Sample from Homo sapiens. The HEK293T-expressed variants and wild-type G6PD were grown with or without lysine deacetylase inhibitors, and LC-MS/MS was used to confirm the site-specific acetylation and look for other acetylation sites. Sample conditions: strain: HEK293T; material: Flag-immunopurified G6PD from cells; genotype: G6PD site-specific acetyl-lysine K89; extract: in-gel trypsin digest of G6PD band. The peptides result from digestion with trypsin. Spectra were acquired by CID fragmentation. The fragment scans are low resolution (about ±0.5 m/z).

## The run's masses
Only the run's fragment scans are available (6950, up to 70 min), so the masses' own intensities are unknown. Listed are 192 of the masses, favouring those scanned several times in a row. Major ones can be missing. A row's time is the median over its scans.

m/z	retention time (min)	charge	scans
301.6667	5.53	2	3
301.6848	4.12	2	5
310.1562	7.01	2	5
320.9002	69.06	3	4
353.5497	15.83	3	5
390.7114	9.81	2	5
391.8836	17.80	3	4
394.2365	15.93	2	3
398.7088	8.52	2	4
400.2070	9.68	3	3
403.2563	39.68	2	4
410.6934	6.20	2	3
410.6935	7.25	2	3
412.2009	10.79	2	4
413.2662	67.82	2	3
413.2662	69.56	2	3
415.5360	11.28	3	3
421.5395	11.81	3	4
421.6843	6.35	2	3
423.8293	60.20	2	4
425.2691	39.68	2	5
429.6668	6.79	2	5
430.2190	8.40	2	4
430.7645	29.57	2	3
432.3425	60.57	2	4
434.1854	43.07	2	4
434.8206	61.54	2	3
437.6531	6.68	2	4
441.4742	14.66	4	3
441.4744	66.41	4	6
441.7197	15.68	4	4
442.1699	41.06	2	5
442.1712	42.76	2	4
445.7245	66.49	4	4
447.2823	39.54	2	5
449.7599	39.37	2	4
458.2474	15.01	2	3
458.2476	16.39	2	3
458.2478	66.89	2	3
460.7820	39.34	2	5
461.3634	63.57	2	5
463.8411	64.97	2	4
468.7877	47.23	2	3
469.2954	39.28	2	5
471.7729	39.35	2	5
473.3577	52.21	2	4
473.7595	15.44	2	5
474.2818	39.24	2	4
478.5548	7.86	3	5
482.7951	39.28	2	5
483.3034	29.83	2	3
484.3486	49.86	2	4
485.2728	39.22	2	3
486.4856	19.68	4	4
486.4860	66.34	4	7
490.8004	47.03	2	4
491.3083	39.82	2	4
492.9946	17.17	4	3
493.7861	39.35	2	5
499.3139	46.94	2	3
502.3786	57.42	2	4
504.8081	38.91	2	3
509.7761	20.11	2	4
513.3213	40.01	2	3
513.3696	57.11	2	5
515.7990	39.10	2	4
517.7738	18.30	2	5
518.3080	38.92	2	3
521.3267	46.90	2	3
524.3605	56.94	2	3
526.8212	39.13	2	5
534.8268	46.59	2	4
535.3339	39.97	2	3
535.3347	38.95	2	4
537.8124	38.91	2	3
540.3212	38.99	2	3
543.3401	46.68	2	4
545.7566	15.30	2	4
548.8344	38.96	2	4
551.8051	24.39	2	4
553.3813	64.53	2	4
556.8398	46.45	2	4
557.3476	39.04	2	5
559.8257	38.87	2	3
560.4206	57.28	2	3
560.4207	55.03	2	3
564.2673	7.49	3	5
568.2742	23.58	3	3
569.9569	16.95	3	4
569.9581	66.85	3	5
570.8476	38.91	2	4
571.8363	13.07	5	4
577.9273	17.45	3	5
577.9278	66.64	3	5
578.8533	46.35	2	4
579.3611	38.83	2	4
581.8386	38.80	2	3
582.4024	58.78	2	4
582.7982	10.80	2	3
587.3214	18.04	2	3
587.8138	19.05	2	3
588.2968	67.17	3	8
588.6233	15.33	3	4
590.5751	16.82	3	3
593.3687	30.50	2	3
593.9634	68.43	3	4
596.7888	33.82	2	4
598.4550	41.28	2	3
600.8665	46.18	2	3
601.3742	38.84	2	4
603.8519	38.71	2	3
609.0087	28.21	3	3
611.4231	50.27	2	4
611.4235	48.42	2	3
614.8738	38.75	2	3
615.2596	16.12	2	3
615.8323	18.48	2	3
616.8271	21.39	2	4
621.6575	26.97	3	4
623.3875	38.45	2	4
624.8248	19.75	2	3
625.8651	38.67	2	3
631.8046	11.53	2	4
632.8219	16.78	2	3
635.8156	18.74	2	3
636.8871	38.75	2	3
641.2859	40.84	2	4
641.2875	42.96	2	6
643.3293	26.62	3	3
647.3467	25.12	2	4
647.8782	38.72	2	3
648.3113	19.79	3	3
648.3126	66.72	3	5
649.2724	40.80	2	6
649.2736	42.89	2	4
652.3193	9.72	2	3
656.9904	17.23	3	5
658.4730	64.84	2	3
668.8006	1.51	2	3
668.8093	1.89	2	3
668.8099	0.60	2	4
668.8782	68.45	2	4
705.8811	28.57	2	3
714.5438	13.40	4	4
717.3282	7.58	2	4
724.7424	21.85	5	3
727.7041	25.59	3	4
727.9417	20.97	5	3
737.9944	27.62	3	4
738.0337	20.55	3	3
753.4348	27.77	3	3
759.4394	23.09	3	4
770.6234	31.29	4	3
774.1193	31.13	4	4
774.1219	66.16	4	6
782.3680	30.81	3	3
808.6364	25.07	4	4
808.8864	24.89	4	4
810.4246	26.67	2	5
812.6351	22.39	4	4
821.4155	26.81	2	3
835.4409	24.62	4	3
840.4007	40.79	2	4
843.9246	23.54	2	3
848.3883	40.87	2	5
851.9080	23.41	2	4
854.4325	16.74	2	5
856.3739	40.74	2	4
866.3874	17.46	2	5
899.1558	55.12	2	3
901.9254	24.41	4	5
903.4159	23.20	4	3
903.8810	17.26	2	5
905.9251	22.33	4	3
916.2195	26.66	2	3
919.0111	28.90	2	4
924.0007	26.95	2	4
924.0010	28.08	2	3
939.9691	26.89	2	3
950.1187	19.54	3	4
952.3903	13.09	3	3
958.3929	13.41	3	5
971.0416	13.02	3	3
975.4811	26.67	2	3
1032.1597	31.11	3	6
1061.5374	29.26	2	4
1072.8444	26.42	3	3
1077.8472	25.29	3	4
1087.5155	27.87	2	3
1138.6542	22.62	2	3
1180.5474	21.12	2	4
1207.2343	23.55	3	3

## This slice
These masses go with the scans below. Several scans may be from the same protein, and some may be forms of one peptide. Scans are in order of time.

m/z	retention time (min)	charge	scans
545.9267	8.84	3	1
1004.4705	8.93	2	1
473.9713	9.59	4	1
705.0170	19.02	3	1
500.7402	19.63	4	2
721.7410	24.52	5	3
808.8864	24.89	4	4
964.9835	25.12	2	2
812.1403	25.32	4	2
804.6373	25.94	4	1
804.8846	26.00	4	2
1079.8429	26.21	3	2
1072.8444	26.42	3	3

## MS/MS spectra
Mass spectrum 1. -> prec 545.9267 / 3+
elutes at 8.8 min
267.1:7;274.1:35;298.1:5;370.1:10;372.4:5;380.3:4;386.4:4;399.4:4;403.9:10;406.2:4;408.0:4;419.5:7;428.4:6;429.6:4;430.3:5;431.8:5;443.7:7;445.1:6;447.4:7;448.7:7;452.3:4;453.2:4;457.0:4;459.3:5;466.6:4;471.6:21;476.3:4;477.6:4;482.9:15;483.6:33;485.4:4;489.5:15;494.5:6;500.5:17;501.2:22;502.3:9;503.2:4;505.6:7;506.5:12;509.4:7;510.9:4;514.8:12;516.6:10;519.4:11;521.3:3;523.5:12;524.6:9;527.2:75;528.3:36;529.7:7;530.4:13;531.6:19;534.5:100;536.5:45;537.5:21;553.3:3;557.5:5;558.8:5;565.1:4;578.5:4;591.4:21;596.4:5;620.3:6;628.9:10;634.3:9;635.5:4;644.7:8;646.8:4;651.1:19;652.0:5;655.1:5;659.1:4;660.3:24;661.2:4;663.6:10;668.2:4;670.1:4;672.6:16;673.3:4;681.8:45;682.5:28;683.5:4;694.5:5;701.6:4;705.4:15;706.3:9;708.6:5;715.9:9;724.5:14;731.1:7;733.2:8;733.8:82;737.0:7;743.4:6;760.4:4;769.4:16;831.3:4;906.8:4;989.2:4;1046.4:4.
Peak identities:
- y2 +VR, 274.1
- y5 +SDD, 591.4
- y6 +N, 705.4
- y7(2+) +T, 403.9
- y9(2+) +AS, 482.9
- y10(2+) +P, 531.6
- y13(2+) +M(+15.99)EK, 733.8
- y13(3+), 489.5
- b6, 672.6
- b7 +A, 743.4
- b10(2+) +STN, 523.5
- b13(2+) +SDD, 681.8
- y12-H2O(2+), 651.1
- y13-H2O(2+), 724.5
- y6+i, 706.3
Putative peptide: VAM(+15.99)EKPASTNSDDVR
Match confidence: 95%

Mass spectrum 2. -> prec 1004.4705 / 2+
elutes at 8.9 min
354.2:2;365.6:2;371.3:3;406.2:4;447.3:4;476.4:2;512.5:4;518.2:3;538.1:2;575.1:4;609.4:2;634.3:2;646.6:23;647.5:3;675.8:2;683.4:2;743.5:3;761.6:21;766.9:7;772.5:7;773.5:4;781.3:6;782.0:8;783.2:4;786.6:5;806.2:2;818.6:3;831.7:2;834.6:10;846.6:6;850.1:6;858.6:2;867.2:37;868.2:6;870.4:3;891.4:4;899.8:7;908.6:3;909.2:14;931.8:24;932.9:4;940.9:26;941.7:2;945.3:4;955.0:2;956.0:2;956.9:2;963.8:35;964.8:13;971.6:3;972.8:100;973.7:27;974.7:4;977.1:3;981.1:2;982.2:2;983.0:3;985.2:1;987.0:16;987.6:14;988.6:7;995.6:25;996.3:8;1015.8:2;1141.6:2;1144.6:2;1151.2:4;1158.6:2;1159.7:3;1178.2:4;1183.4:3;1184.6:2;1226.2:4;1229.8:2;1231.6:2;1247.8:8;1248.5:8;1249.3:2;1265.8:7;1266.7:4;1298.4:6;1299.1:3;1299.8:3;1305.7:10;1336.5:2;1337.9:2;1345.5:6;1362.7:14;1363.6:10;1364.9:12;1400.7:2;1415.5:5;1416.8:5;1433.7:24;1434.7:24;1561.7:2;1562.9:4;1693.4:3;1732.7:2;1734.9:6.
Peak identities:
- y5, 646.6
- y6 +D, 761.6
- y8 +SD, 963.8
- y11 +STN, 1265.8
- y13 +PA, 1433.7
- b4, 447.3
- b13, 1362.7
- b16(2+) +VRD, 867.2
- y7-H2O, 858.6
- y13-NH3, 1416.8
- b9 or b17(2+), 931.8
- prec-H2O(2+), 995.6
- y5+i, 647.5
- y8+i, 964.8
- y11+i, 1266.7
- b13+i, 1363.6
- y13+i, 1434.7
Putative peptide: VAM(+15.99)EKPASTNSDDVRDEK
Match confidence: 99%

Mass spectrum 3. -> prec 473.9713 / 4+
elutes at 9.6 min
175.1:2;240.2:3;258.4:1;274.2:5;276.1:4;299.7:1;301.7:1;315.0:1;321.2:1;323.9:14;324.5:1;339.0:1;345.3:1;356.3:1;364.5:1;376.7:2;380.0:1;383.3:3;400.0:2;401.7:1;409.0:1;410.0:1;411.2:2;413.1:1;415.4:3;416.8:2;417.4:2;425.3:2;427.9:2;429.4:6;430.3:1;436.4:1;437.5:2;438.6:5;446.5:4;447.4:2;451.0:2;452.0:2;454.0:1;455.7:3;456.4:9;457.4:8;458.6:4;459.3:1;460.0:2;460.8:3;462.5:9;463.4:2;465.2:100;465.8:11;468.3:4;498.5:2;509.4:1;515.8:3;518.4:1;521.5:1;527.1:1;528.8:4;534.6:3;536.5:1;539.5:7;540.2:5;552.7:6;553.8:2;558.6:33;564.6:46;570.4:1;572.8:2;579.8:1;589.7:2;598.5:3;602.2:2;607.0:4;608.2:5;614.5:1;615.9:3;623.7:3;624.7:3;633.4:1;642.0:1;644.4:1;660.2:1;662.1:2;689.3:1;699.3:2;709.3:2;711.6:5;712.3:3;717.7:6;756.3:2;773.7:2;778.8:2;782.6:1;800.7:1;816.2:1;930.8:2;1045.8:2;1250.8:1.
Peak identities:
- y2 +EK, 276.1
- y4(2+) +RD, 274.2
- y5(2+) +V, 323.9
- y13(2+), 717.7
- y15(3+) +EK, 564.6
- b9(2+), 465.8
Putative peptide: AMEKPASTNSDDVRDEK
Match confidence: 99%

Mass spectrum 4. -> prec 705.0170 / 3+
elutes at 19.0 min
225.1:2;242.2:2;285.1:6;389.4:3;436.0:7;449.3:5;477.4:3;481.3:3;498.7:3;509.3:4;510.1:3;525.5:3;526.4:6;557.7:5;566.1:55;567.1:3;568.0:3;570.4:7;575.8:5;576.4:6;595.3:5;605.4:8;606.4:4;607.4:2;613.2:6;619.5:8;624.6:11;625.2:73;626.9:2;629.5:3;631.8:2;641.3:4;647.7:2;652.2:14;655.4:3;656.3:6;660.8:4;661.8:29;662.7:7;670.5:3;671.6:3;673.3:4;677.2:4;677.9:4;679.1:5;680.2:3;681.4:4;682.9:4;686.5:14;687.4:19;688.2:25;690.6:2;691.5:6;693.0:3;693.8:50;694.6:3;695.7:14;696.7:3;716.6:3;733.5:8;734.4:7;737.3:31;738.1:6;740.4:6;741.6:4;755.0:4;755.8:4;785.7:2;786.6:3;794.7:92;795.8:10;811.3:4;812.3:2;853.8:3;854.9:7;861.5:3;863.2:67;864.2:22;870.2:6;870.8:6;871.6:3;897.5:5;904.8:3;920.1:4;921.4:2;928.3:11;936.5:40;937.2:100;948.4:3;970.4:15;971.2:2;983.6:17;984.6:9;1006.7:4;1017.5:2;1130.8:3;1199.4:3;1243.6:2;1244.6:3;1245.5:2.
Peak identities:
- y3 +C(+57.02)K(+14.02)R, 477.4
- y4 +Q, 605.4
- y5 +Q, 733.5
- y7 +FH, 1017.5
- y8 +I, 1130.8
- y8(2+), 566.1
- y10(2+) +GD, 652.2
- y11(2+) +A, 687.4
- y12(2+) +V, 737.3
- y13(2+) +D, 794.7
- y14(2+) +H, 863.2
- y15(2+) +F, 936.5
- b2 +LQ, 242.2
- b3 +F, 389.4
- b4 +H, 526.4
- b5 +D, 641.3
- b6 +V, 740.4
- b9 +AGD, 983.6
- b11 +IF, 1243.6
- b16(2+), 970.4
- y4+i, 606.4
- b9+i, 984.6
Putative peptide: LQFHDVAGDIFHQQC(+57.02)K(+14.02)R
Match confidence: 85%
Other contenders: something unlisted (15%)

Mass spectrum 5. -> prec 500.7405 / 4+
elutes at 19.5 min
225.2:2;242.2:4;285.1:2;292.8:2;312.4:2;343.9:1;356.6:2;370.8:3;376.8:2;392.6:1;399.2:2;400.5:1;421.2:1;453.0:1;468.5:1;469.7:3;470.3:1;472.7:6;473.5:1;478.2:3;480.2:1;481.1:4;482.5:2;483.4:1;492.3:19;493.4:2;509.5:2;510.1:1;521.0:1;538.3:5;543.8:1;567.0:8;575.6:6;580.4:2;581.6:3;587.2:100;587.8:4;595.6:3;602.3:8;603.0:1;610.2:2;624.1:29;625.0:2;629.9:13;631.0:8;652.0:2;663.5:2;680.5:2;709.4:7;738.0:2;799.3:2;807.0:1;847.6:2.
Peak identities:
- y9(2+), 567.0
- y10(2+) +A, 602.3
- y12(2+) +DV, 709.4
- y14(3+) +FH(+57.02), 587.2
- y15(3+) +Q, 629.9
- b2 +LQ, 242.2
- b6(2+), 399.2
- y15-H2O(3+) or y15-NH3(3+), 624.1
Putative peptide: LQFH(+57.02)DVAGDIFHQQC(+57.02)K
Match confidence: 45%
Other contenders: LQFHD(+57.02)VAGDIFHQQC(+57.02)K (10%); LQFHDVAGDIFH(+57.02)QQC(+57.02)K (5%); something unlisted (40%)

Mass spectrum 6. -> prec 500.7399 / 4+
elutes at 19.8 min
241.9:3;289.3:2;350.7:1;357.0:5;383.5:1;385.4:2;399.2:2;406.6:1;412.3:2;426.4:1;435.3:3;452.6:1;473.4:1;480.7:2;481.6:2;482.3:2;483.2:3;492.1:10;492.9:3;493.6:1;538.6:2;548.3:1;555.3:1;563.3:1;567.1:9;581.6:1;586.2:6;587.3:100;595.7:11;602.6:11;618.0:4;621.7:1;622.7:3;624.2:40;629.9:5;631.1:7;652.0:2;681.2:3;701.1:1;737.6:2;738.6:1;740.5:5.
Peak identities:
- y3 +QC(+57.02)K, 435.3
- y9(2+), 567.1
- y10(2+) +A, 602.6
- y11(2+) +V, 652.0
- y14(3+) +FH(+57.02)D, 587.3
- b6(2+), 399.2
- b5-NH3, 681.2
Putative peptide: LQFH(+57.02)DVAGDIFHQQC(+57.02)K
Match confidence: 20%
Other contenders: LQFHD(+57.02)VAGDIFHQQC(+57.02)K (20%); (+57.02)-LQFHDVAGDIFHQQC(+57.02)K (15%); LQFHDVAGDIFH(+57.02)QQC(+57.02)K (10%); something unlisted (35%)

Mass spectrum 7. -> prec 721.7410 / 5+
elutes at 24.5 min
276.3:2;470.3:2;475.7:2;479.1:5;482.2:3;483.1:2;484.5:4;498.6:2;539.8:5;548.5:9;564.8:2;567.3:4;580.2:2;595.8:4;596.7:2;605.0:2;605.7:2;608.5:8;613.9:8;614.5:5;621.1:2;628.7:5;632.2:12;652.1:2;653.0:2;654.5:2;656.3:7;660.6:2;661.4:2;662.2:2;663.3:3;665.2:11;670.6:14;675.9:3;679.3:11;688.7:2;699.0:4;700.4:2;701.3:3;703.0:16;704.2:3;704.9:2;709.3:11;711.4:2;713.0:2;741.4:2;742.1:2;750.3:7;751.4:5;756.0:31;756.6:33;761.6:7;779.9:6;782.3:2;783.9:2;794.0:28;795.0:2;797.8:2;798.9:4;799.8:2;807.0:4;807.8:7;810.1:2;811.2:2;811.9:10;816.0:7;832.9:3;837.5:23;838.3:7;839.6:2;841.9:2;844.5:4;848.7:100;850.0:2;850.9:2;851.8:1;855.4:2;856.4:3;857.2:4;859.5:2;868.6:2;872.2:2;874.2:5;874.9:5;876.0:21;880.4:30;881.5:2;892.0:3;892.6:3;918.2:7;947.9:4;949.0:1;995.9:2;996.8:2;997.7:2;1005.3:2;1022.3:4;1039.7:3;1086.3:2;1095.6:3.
Peak identities:
- y2 +EK, 276.3
- y17(3+), 632.2
- y18(3+) +V, 665.2
- y19(3+) +L, 703.0
- y20(3+) +C(+57.02), 756.0
- y21(3+) +L, 794.0
- y23(3+) +QM, 880.4
- b6, 741.4
- b9 +LLQ, 1095.6
- b9(2+), 548.5
- b10(2+) +M, 613.9
- b11(2+) +L, 670.6
Putative peptide: DVM(+15.99)QNHLLQMLC(+57.02)LVAMEKPASTN(+0.98)SDDVRDEK
Match confidence: 65%
Other contenders: DVMQNHLLQM(+15.99)LC(+57.02)LVAMEKPASTN(+0.98)SDDVRDEK (15%); DVMQNH(+15.99)LLQMLC(+57.02)LVAMEKPASTN(+0.98)SDDVRDEK (5%)

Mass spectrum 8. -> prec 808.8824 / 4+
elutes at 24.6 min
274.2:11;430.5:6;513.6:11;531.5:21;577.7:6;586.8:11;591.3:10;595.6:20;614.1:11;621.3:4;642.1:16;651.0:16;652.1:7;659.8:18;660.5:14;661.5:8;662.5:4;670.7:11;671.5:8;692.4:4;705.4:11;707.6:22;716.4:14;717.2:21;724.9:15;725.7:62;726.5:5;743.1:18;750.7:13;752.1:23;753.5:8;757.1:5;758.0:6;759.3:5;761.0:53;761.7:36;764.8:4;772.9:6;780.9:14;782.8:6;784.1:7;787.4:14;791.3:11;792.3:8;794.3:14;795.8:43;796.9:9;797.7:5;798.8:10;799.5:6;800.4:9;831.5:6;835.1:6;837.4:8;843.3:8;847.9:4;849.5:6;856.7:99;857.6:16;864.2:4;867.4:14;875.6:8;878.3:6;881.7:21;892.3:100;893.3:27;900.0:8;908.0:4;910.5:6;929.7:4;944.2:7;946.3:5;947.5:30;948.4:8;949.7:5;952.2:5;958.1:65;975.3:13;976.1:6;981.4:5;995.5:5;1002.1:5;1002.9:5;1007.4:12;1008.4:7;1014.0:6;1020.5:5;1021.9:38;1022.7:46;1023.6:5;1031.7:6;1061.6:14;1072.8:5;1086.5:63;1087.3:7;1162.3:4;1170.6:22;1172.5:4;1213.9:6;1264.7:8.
Peak identities:
- y2 +VR, 274.2
- y5 +SDD, 591.3
- y6 +N, 705.4
- y10, 1061.6
- y10(2+), 531.5
- y11(2+) +K, 595.6
- y12(2+) +E, 659.8
- y13(2+) +M, 725.7
- y14(2+) +A, 761.0
- y16(2+) +LV, 867.4
- b14(2+), 856.7
- b15(2+) +A, 892.3
- b16(2+) +M, 958.1
- b17(2+) +E, 1022.7
- b18(2+) +K, 1086.5
- b18(3+), 724.9
- b20(2+) +PA, 1170.6
- b20(3+), 780.9
- b22(2+) +ST, 1264.7
- b23(3+) +N, 881.7
- y11-NH3, 1172.5
Putative peptide: DVMQN(+0.98)HLLQM(+15.99)LC(+57.02)LVAMEKPASTNSDDVR
Match confidence: 40%
Other contenders: DVMQ(+0.98)NHLLQM(+15.99)LC(+57.02)LVAMEKPASTNSDDVR (30%); DVMQNHLLQ(+0.98)M(+15.99)LC(+57.02)LVAMEKPASTNSDDVR (15%); DVM(+15.99)QNHLLQ(+0.98)MLC(+57.02)LVAMEKPASTNSDDVR (5%)

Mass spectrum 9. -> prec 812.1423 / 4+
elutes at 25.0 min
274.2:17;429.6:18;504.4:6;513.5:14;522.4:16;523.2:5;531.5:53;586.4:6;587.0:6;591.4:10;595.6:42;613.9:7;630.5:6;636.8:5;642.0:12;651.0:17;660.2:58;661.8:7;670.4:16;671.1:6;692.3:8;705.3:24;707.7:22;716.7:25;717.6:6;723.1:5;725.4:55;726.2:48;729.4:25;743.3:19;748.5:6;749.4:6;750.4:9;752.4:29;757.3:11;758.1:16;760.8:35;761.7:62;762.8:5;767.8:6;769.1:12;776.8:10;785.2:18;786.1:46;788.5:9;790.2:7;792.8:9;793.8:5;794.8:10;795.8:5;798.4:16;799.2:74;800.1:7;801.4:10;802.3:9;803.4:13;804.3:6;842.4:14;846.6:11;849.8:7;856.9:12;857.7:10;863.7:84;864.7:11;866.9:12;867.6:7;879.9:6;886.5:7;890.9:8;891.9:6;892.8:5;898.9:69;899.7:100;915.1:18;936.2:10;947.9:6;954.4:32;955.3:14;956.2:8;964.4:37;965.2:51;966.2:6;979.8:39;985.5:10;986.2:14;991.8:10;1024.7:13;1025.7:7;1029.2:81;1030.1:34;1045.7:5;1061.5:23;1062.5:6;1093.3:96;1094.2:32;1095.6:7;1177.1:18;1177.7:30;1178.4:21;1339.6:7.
Peak identities:
- y2 +VR, 274.2
- y4 +DD, 504.4
- y5 +S, 591.4
- y6 +N, 705.3
- y9 +AST, 964.4
- y10 +P, 1061.5
- y10(2+), 531.5
- y11(2+) +K, 595.6
- y12(2+) +E, 660.2
- y13(2+) +M, 725.4
- y16(2+) +LVA, 866.9
- y17(2+) +C(+71.04), 954.4
- y21(3+), 798.4
- b9, 1095.6
- b10(2+) +M, 613.9
- b11 +L, 1339.6
- b11(2+), 670.4
- b12(2+) +C(+71.04), 757.3
- b14(2+) +LV, 863.7
- b15(2+) +A, 898.9
- b17(2+) +ME, 1029.2
- b18(2+) +K, 1093.3
- b19(3+) +P, 761.7
- b20(2+) +A, 1177.1
- b27(3+), 1024.7
- y14(2+) or y20(3+), 760.8
- y10+i, 1062.5
Putative peptide: DVM(+15.99)QNHLLQMLC(+71.04)LVAMEKPASTNSDDVR
Match confidence: 50%
Other contenders: DVMQNHLLQM(+15.99)LC(+71.04)LVAMEKPASTNSDDVR (35%); something unlisted (15%)

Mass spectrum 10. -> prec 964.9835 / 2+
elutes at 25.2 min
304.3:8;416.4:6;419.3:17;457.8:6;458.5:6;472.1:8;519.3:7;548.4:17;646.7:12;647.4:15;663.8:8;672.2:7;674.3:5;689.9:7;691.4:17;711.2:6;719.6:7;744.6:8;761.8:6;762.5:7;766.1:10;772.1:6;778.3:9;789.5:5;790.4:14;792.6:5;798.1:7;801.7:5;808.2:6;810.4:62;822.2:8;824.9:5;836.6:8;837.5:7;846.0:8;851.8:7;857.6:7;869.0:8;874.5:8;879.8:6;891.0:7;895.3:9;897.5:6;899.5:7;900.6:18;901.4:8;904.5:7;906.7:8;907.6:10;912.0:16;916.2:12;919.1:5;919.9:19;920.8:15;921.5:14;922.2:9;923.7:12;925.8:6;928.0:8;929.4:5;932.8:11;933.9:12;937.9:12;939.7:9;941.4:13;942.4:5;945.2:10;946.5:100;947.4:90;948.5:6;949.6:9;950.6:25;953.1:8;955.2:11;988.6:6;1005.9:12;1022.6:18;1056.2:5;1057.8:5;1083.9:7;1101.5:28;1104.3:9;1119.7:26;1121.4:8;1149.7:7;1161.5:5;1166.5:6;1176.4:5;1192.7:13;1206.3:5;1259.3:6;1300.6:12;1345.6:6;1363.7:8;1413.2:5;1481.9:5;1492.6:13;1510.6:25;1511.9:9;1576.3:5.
Peak identities:
- y2 +ER, 304.3
- y3 +N(+0.98), 419.3
- y4 +E, 548.4
- y5 +V, 647.4
- y6 +Y, 810.4
- y8 +VL, 1022.6
- y10 +AV, 1192.7
- y13 +TFA, 1511.9
- b6, 519.3
- b10, 907.6
- b12 +VL, 1119.7
- b9-H2O, 790.4
- b11-H2O, 988.6
Putative peptide: GSTTATFAAVVLYVEN(+0.98)ER
Match confidence: 95%

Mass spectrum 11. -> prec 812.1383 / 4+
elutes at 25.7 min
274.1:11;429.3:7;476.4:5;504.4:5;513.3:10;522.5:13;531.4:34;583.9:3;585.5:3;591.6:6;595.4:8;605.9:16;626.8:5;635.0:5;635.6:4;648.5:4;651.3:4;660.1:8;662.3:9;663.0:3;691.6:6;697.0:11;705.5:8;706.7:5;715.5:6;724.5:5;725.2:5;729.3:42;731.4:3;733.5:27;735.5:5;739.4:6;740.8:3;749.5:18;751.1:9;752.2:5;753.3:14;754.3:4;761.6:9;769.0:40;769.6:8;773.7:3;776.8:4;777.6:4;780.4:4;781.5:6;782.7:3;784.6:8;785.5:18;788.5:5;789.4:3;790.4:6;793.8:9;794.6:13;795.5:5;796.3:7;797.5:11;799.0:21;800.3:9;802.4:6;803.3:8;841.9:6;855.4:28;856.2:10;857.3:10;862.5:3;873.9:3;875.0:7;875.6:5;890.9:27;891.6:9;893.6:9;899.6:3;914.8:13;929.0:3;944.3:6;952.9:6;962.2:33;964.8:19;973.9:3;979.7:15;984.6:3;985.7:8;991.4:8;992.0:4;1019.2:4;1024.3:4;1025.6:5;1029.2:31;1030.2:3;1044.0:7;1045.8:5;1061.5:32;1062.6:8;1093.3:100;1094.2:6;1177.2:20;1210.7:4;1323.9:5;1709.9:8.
Compared with scan 1, this peptide measures about 1609.77 Da heavier. The peaks in common include that scan's y2, y6, y10(2+) and y13(2+).
Peak identities:
- y2 +VR, 274.1
- y4 +DD, 504.4
- y6 +NS, 705.5
- y8 +ST, 893.6
- y10 +PA, 1061.5
- y10(2+), 531.4
- y13(2+) +M(+15.99)EK, 733.5
- y14(2+) +A, 769.0
- y14(3+), 513.3
- y16(2+) +LV, 875.0
- y17(2+) +C(+71.04), 962.2
- b6, 725.2
- b10, 1210.7
- b10(2+), 605.9
- b11(2+) +L, 662.3
- b12(2+) +C(+71.04), 749.5
- b14 +LV, 1709.9
- b14(2+), 855.4
- b15(2+) +A, 890.9
- b16(2+) +M(+15.99), 964.8
- b17(2+) +E, 1029.2
- b18(2+) +K, 1093.3
- b18(3+), 729.3
- b19(3+) +P, 761.6
- b20(2+) +A, 1177.2
- b20(3+), 785.5
- b24(3+), 914.8
- b26(3+) +DD, 991.4
Putative peptide: DVMQNHLLQMLC(+71.04)LVAM(+15.99)EKPASTNSDDVR
Match confidence: 90%

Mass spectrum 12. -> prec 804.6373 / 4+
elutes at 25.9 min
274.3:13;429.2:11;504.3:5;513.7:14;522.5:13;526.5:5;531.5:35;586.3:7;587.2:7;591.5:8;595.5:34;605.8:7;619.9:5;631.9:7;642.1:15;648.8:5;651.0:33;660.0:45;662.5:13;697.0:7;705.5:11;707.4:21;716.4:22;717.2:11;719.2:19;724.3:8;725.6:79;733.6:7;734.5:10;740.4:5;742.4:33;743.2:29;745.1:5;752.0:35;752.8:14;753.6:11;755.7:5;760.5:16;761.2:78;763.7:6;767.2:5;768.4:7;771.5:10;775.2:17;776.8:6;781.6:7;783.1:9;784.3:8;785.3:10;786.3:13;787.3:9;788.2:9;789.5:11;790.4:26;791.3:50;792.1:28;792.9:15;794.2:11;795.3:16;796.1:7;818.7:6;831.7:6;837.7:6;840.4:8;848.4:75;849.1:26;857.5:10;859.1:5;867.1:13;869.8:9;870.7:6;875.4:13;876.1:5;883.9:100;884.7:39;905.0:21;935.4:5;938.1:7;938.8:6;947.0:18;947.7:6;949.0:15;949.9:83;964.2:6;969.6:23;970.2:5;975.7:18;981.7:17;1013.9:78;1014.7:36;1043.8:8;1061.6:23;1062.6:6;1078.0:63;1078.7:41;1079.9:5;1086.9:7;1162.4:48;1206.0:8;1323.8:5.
Against scan 11, this peptide measures about 30.00 Da lighter. The peaks in common include scan 11's b10(2+), b11(2+), y2, y4, y6 and y10. Shifted by that mass, divided by the ion's charge: that scan's b16(2+) to 949.9, b17(2+) to 1013.9, b18(2+) to 1078.0, b18(3+) to 719.2, b20(2+) to 1162.4.
Peak identities:
- y2 +VR, 274.3
- y4 +DD, 504.3
- y5 +S, 591.5
- y6 +N, 705.5
- y10, 1061.6
- y11(2+) +K, 595.5
- y12(2+) +E, 660.0
- y14(2+) +AM, 761.2
- y16(2+) +LV, 867.1
- y17(2+) +C(+57.02), 947.0
- b10(2+), 605.8
- b11 +L, 1323.8
- b11(2+), 662.5
- b12(2+) +C(+57.02), 742.4
- b14(2+) +LV, 848.4
- b15(2+) +A, 883.9
- b16(2+) +M, 949.9
- b17(2+) +E, 1013.9
- b18(2+) +K, 1078.0
- b18(3+), 719.2
- b20(2+) +PA, 1162.4
- b20(3+), 775.2
- b24(3+), 905.0
- b26(3+) +DD, 981.7
- b6-H2O or y19-H2O(3+), 707.4
- y13(2+) or b6, 725.6
Putative peptide: DVMQNHLLQMLC(+57.02)LVAMEKPASTNSDDVR
Match confidence: 99%

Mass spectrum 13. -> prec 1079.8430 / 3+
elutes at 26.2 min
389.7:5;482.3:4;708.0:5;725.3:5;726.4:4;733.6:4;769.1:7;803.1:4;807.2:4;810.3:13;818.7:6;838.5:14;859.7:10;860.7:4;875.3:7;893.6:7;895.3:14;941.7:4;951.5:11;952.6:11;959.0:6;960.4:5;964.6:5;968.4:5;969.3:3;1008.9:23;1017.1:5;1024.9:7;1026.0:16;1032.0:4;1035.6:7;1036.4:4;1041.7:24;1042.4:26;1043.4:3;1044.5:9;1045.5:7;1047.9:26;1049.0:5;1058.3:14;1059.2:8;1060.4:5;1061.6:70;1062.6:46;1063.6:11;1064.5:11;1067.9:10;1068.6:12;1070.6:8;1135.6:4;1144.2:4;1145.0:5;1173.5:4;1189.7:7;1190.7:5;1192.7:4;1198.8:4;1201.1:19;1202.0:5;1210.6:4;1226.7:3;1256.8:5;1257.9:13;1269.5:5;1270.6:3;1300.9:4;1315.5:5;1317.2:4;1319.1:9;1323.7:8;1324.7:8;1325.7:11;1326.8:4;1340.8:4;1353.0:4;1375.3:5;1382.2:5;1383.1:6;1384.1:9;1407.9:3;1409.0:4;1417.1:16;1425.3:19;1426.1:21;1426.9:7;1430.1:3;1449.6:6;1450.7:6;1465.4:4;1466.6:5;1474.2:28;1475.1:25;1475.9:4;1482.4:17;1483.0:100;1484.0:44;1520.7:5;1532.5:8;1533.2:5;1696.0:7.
Peak identities: no assignments
Putative peptide: no confident match

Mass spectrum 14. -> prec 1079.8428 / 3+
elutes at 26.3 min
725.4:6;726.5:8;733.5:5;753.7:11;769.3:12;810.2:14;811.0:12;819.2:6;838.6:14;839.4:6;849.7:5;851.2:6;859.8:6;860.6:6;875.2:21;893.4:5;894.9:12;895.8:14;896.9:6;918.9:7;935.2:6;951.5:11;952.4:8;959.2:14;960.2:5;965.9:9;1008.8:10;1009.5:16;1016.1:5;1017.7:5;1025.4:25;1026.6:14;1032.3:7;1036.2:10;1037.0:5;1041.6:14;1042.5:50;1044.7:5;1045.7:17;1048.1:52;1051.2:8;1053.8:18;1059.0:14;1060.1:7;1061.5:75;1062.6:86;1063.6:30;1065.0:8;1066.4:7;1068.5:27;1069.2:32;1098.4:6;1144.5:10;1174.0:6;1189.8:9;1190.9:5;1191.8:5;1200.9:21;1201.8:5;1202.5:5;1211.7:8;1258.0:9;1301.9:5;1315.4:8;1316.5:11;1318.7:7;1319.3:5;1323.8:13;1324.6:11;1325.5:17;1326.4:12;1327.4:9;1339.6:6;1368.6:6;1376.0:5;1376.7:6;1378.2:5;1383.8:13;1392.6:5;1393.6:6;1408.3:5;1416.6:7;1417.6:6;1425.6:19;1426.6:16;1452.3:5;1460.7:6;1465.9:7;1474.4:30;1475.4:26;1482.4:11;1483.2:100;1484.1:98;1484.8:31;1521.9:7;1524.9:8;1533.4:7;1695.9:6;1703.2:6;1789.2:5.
Peak identities: no assignments
Putative peptide: none found

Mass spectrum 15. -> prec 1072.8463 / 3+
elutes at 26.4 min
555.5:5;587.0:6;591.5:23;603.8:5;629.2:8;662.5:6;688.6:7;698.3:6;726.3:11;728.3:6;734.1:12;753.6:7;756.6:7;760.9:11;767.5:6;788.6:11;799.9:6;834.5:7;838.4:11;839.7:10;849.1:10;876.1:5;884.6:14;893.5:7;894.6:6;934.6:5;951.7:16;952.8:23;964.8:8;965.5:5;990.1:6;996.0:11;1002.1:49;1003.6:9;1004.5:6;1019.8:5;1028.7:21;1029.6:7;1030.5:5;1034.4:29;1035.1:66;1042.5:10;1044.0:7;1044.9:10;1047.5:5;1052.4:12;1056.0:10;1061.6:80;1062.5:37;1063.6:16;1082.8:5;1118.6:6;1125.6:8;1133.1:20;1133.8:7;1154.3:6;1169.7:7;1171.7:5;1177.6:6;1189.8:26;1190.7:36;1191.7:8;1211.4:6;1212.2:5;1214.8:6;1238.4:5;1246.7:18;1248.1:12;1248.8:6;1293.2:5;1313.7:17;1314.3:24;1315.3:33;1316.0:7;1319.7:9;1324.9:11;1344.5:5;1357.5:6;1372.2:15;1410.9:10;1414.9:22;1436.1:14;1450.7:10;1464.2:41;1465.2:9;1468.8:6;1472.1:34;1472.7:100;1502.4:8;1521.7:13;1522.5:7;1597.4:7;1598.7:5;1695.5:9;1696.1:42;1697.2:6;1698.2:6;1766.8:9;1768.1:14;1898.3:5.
Compared with scan 1, this peptide measures about 1580.76 Da heavier. The peaks in common include that scan's y5. Shifted by that mass, divided by the ion's charge: scan 1's b10(2+) to 1313.7 (b23(2+) here), b13(2+) to 1472.1 (b26(2+) here).
Peak identities:
- y5, 591.5
- y9, 965.5
- y11 +KP, 1190.7
- y12 +E, 1319.7
- y13 +M, 1450.7
- y13(2+), 726.3
- y14 +A, 1521.7
- y20(2+), 1133.8
- y22(2+) +LL, 1246.7
- y23(2+) +H, 1315.3
- y24(2+) +N, 1372.2
- b7, 838.4
- b8 +L, 951.7
- b11(2+) +QML, 662.5
- b14 +C(+57.02)LV, 1696.1
- b16 +AM, 1898.3
- b23(2+), 1313.7
- b24(2+) +S, 1357.5
- b25(2+) +D, 1414.9
- b26(2+) +D, 1472.1
- b8-NH3, 934.6
- y11+i, 1191.7
- b14+i, 1697.2
Putative peptide: DVMQNHLLQMLC(+57.02)LVAMEKPASTN(+0.98)SDDVR
Match confidence: 55%
Other contenders: DVMQNHLLQ(+0.98)MLC(+57.02)LVAMEKPASTNSDDVR (20%); DVMQN(+0.98)HLLQMLC(+57.02)LVAMEKPASTNSDDVR (10%)

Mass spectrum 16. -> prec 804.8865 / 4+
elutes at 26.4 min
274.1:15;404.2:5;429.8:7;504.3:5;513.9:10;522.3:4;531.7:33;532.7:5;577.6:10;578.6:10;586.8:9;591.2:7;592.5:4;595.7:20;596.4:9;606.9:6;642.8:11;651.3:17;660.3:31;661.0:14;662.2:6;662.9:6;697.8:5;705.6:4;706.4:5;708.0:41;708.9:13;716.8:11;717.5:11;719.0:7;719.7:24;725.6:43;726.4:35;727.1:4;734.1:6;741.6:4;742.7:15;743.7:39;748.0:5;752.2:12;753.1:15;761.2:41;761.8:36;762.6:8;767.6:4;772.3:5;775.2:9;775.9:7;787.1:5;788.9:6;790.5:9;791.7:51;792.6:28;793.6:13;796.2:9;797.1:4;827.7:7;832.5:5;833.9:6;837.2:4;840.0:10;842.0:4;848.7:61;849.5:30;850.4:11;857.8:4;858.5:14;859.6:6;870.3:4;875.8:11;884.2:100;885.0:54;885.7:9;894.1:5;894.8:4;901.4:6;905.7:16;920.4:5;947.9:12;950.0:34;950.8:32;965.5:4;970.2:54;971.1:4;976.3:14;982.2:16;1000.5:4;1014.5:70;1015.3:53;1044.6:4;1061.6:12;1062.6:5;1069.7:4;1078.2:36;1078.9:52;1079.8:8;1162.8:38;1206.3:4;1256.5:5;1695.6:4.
Peak identities:
- y2 +VR, 274.1
- y4 +DD, 504.3
- y5 +S, 591.2
- y6 +N(+0.98), 706.4
- y7(2+) +T, 404.2
- y9 +AS, 965.5
- y10(2+) +P, 531.7
- y11(2+) +K, 595.7
- y12(2+) +E, 660.3
- y14(2+) +AM, 761.2
- y17(2+) +C(+57.02)LV, 947.9
- b12(2+), 742.7
- b14(2+) +LV, 848.7
- b15(2+) +A, 884.2
- b18(2+) +MEK, 1078.2
- b20(3+) +PA, 775.2
- y16-H2O(2+), 858.5
Putative peptide: DVMQNHLLQMLC(+57.02)LVAMEKPASTN(+0.98)SDDVR
Match confidence: 40%
Other contenders: DVMQN(+0.98)HLLQMLC(+57.02)LVAMEKPASTNSDDVR (35%); DVMQ(+0.98)NHLLQMLC(+57.02)LVAMEKPASTNSDDVR (20%)

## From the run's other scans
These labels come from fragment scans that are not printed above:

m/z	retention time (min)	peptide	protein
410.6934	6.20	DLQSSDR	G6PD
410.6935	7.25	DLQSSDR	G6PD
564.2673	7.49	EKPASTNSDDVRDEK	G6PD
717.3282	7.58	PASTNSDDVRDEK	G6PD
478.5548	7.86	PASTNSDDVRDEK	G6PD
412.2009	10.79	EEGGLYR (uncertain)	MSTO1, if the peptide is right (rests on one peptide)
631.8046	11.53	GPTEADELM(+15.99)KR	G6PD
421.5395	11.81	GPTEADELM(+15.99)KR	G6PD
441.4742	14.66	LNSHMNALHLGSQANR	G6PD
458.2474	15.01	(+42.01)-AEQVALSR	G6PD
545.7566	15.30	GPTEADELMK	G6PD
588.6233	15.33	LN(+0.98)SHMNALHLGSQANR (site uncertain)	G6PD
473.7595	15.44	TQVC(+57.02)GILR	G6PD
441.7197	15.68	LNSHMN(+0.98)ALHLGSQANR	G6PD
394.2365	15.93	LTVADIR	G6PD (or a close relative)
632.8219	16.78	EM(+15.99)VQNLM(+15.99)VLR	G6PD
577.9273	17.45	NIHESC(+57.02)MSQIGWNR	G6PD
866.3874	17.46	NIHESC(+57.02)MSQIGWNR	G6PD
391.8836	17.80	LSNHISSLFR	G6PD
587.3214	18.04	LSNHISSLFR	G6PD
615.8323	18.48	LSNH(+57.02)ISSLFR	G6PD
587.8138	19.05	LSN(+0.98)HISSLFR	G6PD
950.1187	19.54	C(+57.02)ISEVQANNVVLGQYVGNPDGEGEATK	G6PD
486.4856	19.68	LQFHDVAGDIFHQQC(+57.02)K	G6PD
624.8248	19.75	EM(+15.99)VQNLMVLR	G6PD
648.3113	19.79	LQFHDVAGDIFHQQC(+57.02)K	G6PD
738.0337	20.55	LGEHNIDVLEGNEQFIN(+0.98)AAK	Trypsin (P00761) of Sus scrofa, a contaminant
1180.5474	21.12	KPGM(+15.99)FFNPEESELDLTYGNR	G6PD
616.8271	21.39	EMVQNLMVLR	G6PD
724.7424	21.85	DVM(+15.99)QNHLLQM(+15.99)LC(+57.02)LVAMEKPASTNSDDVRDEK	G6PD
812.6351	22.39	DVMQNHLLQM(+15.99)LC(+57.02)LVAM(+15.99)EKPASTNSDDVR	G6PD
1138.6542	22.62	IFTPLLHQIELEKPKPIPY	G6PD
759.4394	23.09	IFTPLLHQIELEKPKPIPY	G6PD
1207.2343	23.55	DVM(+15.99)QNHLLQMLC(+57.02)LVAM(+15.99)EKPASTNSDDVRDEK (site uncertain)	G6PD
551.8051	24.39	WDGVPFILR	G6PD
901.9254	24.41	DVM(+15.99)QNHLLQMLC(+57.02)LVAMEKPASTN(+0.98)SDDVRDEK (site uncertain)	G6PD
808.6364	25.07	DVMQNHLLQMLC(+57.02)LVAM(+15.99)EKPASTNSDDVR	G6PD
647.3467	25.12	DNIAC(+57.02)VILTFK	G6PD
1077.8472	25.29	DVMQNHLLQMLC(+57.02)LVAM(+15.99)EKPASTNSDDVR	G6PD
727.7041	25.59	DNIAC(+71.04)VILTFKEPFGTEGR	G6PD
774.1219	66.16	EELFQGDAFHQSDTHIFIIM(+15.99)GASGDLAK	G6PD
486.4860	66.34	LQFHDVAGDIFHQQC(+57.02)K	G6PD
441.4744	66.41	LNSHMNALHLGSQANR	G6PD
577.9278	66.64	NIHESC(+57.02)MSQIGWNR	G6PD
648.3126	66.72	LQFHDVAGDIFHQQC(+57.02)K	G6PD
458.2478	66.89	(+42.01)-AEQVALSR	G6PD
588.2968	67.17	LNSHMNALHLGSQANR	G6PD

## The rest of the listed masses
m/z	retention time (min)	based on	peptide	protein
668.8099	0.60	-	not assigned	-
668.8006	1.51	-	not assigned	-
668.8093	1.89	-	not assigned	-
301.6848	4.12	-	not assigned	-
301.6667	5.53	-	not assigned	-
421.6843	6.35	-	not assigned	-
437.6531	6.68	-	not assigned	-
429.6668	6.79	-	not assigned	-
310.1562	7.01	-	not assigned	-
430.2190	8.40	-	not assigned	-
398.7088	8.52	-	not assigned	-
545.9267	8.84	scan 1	VAM(+15.99)EKPASTNSDDVR	G6PD
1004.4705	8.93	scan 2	VAM(+15.99)EKPASTNSDDVRDEK	G6PD
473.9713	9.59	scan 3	AMEKPASTNSDDVRDEK	G6PD
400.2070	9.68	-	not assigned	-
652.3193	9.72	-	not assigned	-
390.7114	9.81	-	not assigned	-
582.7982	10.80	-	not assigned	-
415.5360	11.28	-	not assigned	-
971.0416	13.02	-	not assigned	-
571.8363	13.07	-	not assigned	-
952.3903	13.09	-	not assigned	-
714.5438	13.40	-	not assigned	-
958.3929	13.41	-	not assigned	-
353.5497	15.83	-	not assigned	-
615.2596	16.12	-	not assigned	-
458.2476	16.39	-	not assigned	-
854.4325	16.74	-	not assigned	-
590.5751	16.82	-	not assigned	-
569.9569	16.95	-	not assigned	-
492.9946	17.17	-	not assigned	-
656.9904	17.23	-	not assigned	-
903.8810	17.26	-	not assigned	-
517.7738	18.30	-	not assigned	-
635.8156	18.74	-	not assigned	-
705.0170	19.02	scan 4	LQFHDVAGDIFHQQC(+57.02)K(+14.02)R	G6PD
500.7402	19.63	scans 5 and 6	LQFH(+57.02)DVAGDIFHQQC(+57.02)K (only a guess)	G6PD, if the peptide is right
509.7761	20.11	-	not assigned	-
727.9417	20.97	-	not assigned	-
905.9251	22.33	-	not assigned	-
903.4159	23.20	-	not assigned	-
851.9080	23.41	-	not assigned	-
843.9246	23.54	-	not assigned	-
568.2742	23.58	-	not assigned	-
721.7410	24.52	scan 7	DVM(+15.99)QNHLLQMLC(+57.02)LVAMEKPASTN(+0.98)SDDVRDEK (site uncertain)	G6PD
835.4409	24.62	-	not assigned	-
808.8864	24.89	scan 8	DVMQN(+0.98)HLLQM(+15.99)LC(+57.02)LVAMEKPASTNSDDVR (site uncertain)	G6PD
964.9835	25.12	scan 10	GSTTATFAAVVLYVEN(+0.98)ER	G6PD
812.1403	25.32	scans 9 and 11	DVMQNHLLQMLC(+71.04)LVAM(+15.99)EKPASTNSDDVR	G6PD
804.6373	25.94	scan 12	DVMQNHLLQMLC(+57.02)LVAMEKPASTNSDDVR	G6PD
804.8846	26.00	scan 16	DVMQNHLLQMLC(+57.02)LVAMEKPASTN(+0.98)SDDVR (site uncertain)	G6PD
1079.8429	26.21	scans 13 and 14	not assigned	-
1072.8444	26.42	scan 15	DVMQNHLLQMLC(+57.02)LVAMEKPASTN(+0.98)SDDVR (site uncertain)	G6PD
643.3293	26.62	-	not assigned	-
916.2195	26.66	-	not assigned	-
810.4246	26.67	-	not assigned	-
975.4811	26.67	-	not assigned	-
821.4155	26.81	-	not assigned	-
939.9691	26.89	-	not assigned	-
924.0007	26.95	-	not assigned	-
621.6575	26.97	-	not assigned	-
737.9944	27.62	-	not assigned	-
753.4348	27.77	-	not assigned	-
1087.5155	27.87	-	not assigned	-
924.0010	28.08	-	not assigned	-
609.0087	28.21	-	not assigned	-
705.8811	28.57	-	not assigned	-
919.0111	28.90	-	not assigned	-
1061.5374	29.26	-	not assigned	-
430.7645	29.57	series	likely a PEG-type polymer or detergent, one of a series with steps of C2H4O	-
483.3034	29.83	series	likely a PEG-type polymer or detergent, one of a series with steps of C2H4O	-
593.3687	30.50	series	likely a PEG-type polymer or detergent, one of a series with steps of C2H4O	-
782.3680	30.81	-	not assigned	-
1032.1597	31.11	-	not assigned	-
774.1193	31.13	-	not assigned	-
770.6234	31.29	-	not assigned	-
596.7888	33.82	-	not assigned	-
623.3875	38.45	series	likely a PEG-type polymer or detergent, one of a series with steps of C2H4O	-
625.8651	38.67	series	likely a PEG-type polymer or detergent, one of a series with steps of C2H4O	-
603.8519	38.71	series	likely a PEG-type polymer or detergent, one of a series with steps of C2H4O	-
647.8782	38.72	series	likely a PEG-type polymer or detergent, one of a series with steps of C2H4O	-
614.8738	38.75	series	likely a PEG-type polymer or detergent, one of a series with steps of C2H4O	-
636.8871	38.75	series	likely a PEG-type polymer or detergent, one of a series with steps of C2H4O	-
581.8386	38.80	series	likely a PEG-type polymer or detergent, one of a series with steps of C2H4O	-
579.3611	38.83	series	likely a PEG-type polymer or detergent, one of a series with steps of C2H4O	-
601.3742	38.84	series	likely a PEG-type polymer or detergent, one of a series with steps of C2H4O	-
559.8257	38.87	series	likely a PEG-type polymer or detergent, one of a series with steps of C2H4O	-
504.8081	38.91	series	likely a PEG-type polymer or detergent, one of a series with steps of C2H4O	-
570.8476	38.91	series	likely a PEG-type polymer or detergent, one of a series with steps of C2H4O	-
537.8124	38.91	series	likely a PEG-type polymer or detergent, one of a series with steps of C2H4O	-
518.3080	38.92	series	likely a PEG-type polymer or detergent, one of a series with steps of C2H4O	-
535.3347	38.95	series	likely a PEG-type polymer or detergent, one of a series with steps of C2H4O	-
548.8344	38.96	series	likely a PEG-type polymer or detergent, one of a series with steps of C2H4O	-
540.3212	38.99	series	likely a PEG-type polymer or detergent, one of a series with steps of C2H4O	-
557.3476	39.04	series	likely a PEG-type polymer or detergent, one of a series with steps of C2H4O	-
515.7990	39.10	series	likely a PEG-type polymer or detergent, one of a series with steps of C2H4O	-
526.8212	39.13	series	likely a PEG-type polymer or detergent, one of a series with steps of C2H4O	-
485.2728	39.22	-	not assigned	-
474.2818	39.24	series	likely a PEG-type polymer or detergent, one of a series with steps of C2H4O	-
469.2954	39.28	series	likely a PEG-type polymer or detergent, one of a series with steps of C2H4O	-
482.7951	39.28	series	likely a PEG-type polymer or detergent, one of a series with steps of C2H4O	-
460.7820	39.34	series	likely a PEG-type polymer or detergent, one of a series with steps of C2H4O	-
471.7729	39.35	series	likely a PEG-type polymer or detergent, one of a series with steps of C2H4O	-
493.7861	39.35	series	likely a PEG-type polymer or detergent, one of a series with steps of C2H4O	-
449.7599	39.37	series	likely a PEG-type polymer or detergent, one of a series with steps of C2H4O	-
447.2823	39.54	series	likely a PEG-type polymer or detergent, one of a series with steps of C2H4O	-
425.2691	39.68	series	likely a PEG-type polymer or detergent, one of a series with steps of C2H4O	-
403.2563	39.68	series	likely a PEG-type polymer or detergent, one of a series with steps of C2H4O	-
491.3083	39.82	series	likely a PEG-type polymer or detergent, one of a series with steps of C2H4O	-
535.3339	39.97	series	likely a PEG-type polymer or detergent, one of a series with steps of C2H4O	-
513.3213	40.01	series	likely a PEG-type polymer or detergent, one of a series with steps of C2H4O	-
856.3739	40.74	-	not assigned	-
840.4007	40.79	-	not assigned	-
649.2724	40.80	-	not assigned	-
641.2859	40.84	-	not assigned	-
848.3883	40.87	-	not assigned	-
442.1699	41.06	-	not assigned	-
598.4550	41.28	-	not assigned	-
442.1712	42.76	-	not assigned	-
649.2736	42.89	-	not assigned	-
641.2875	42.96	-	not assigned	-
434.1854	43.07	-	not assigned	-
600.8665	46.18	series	likely a PEG-type polymer or detergent, one of a series with steps of C2H4O	-
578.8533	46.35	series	likely a PEG-type polymer or detergent, one of a series with steps of C2H4O	-
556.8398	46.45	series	likely a PEG-type polymer or detergent, one of a series with steps of C2H4O	-
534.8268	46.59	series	likely a PEG-type polymer or detergent, one of a series with steps of C2H4O	-
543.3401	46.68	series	likely a PEG-type polymer or detergent, one of a series with steps of C2H4O	-
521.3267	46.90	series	likely a PEG-type polymer or detergent, one of a series with steps of C2H4O	-
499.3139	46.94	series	likely a PEG-type polymer or detergent, one of a series with steps of C2H4O	-
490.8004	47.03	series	likely a PEG-type polymer or detergent, one of a series with steps of C2H4O	-
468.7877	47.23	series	likely a PEG-type polymer or detergent, one of a series with steps of C2H4O	-
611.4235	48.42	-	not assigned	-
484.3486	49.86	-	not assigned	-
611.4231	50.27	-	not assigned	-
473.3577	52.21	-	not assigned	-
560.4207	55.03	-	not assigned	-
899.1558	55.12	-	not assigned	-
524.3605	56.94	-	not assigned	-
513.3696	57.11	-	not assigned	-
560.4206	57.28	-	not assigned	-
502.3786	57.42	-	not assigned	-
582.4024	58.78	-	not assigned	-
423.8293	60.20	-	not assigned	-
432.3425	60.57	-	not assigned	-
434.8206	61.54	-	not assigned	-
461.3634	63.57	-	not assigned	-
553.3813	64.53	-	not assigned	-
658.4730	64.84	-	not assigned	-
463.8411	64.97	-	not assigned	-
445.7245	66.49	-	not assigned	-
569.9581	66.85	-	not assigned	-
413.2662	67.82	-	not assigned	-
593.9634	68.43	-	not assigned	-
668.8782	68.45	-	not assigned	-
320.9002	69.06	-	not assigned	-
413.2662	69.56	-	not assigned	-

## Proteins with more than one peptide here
- Scans 1, 2, 3, 4, 7, 8, 9, 10, 11, 12, 15 and 16: 7 peptides of Glucose-6-phosphate 1-dehydrogenase (G6PD, P11413). These scans cover residues 258-288, 331-348 and 371-387 of its 515 residues. Scans 5 and 6 may belong here too.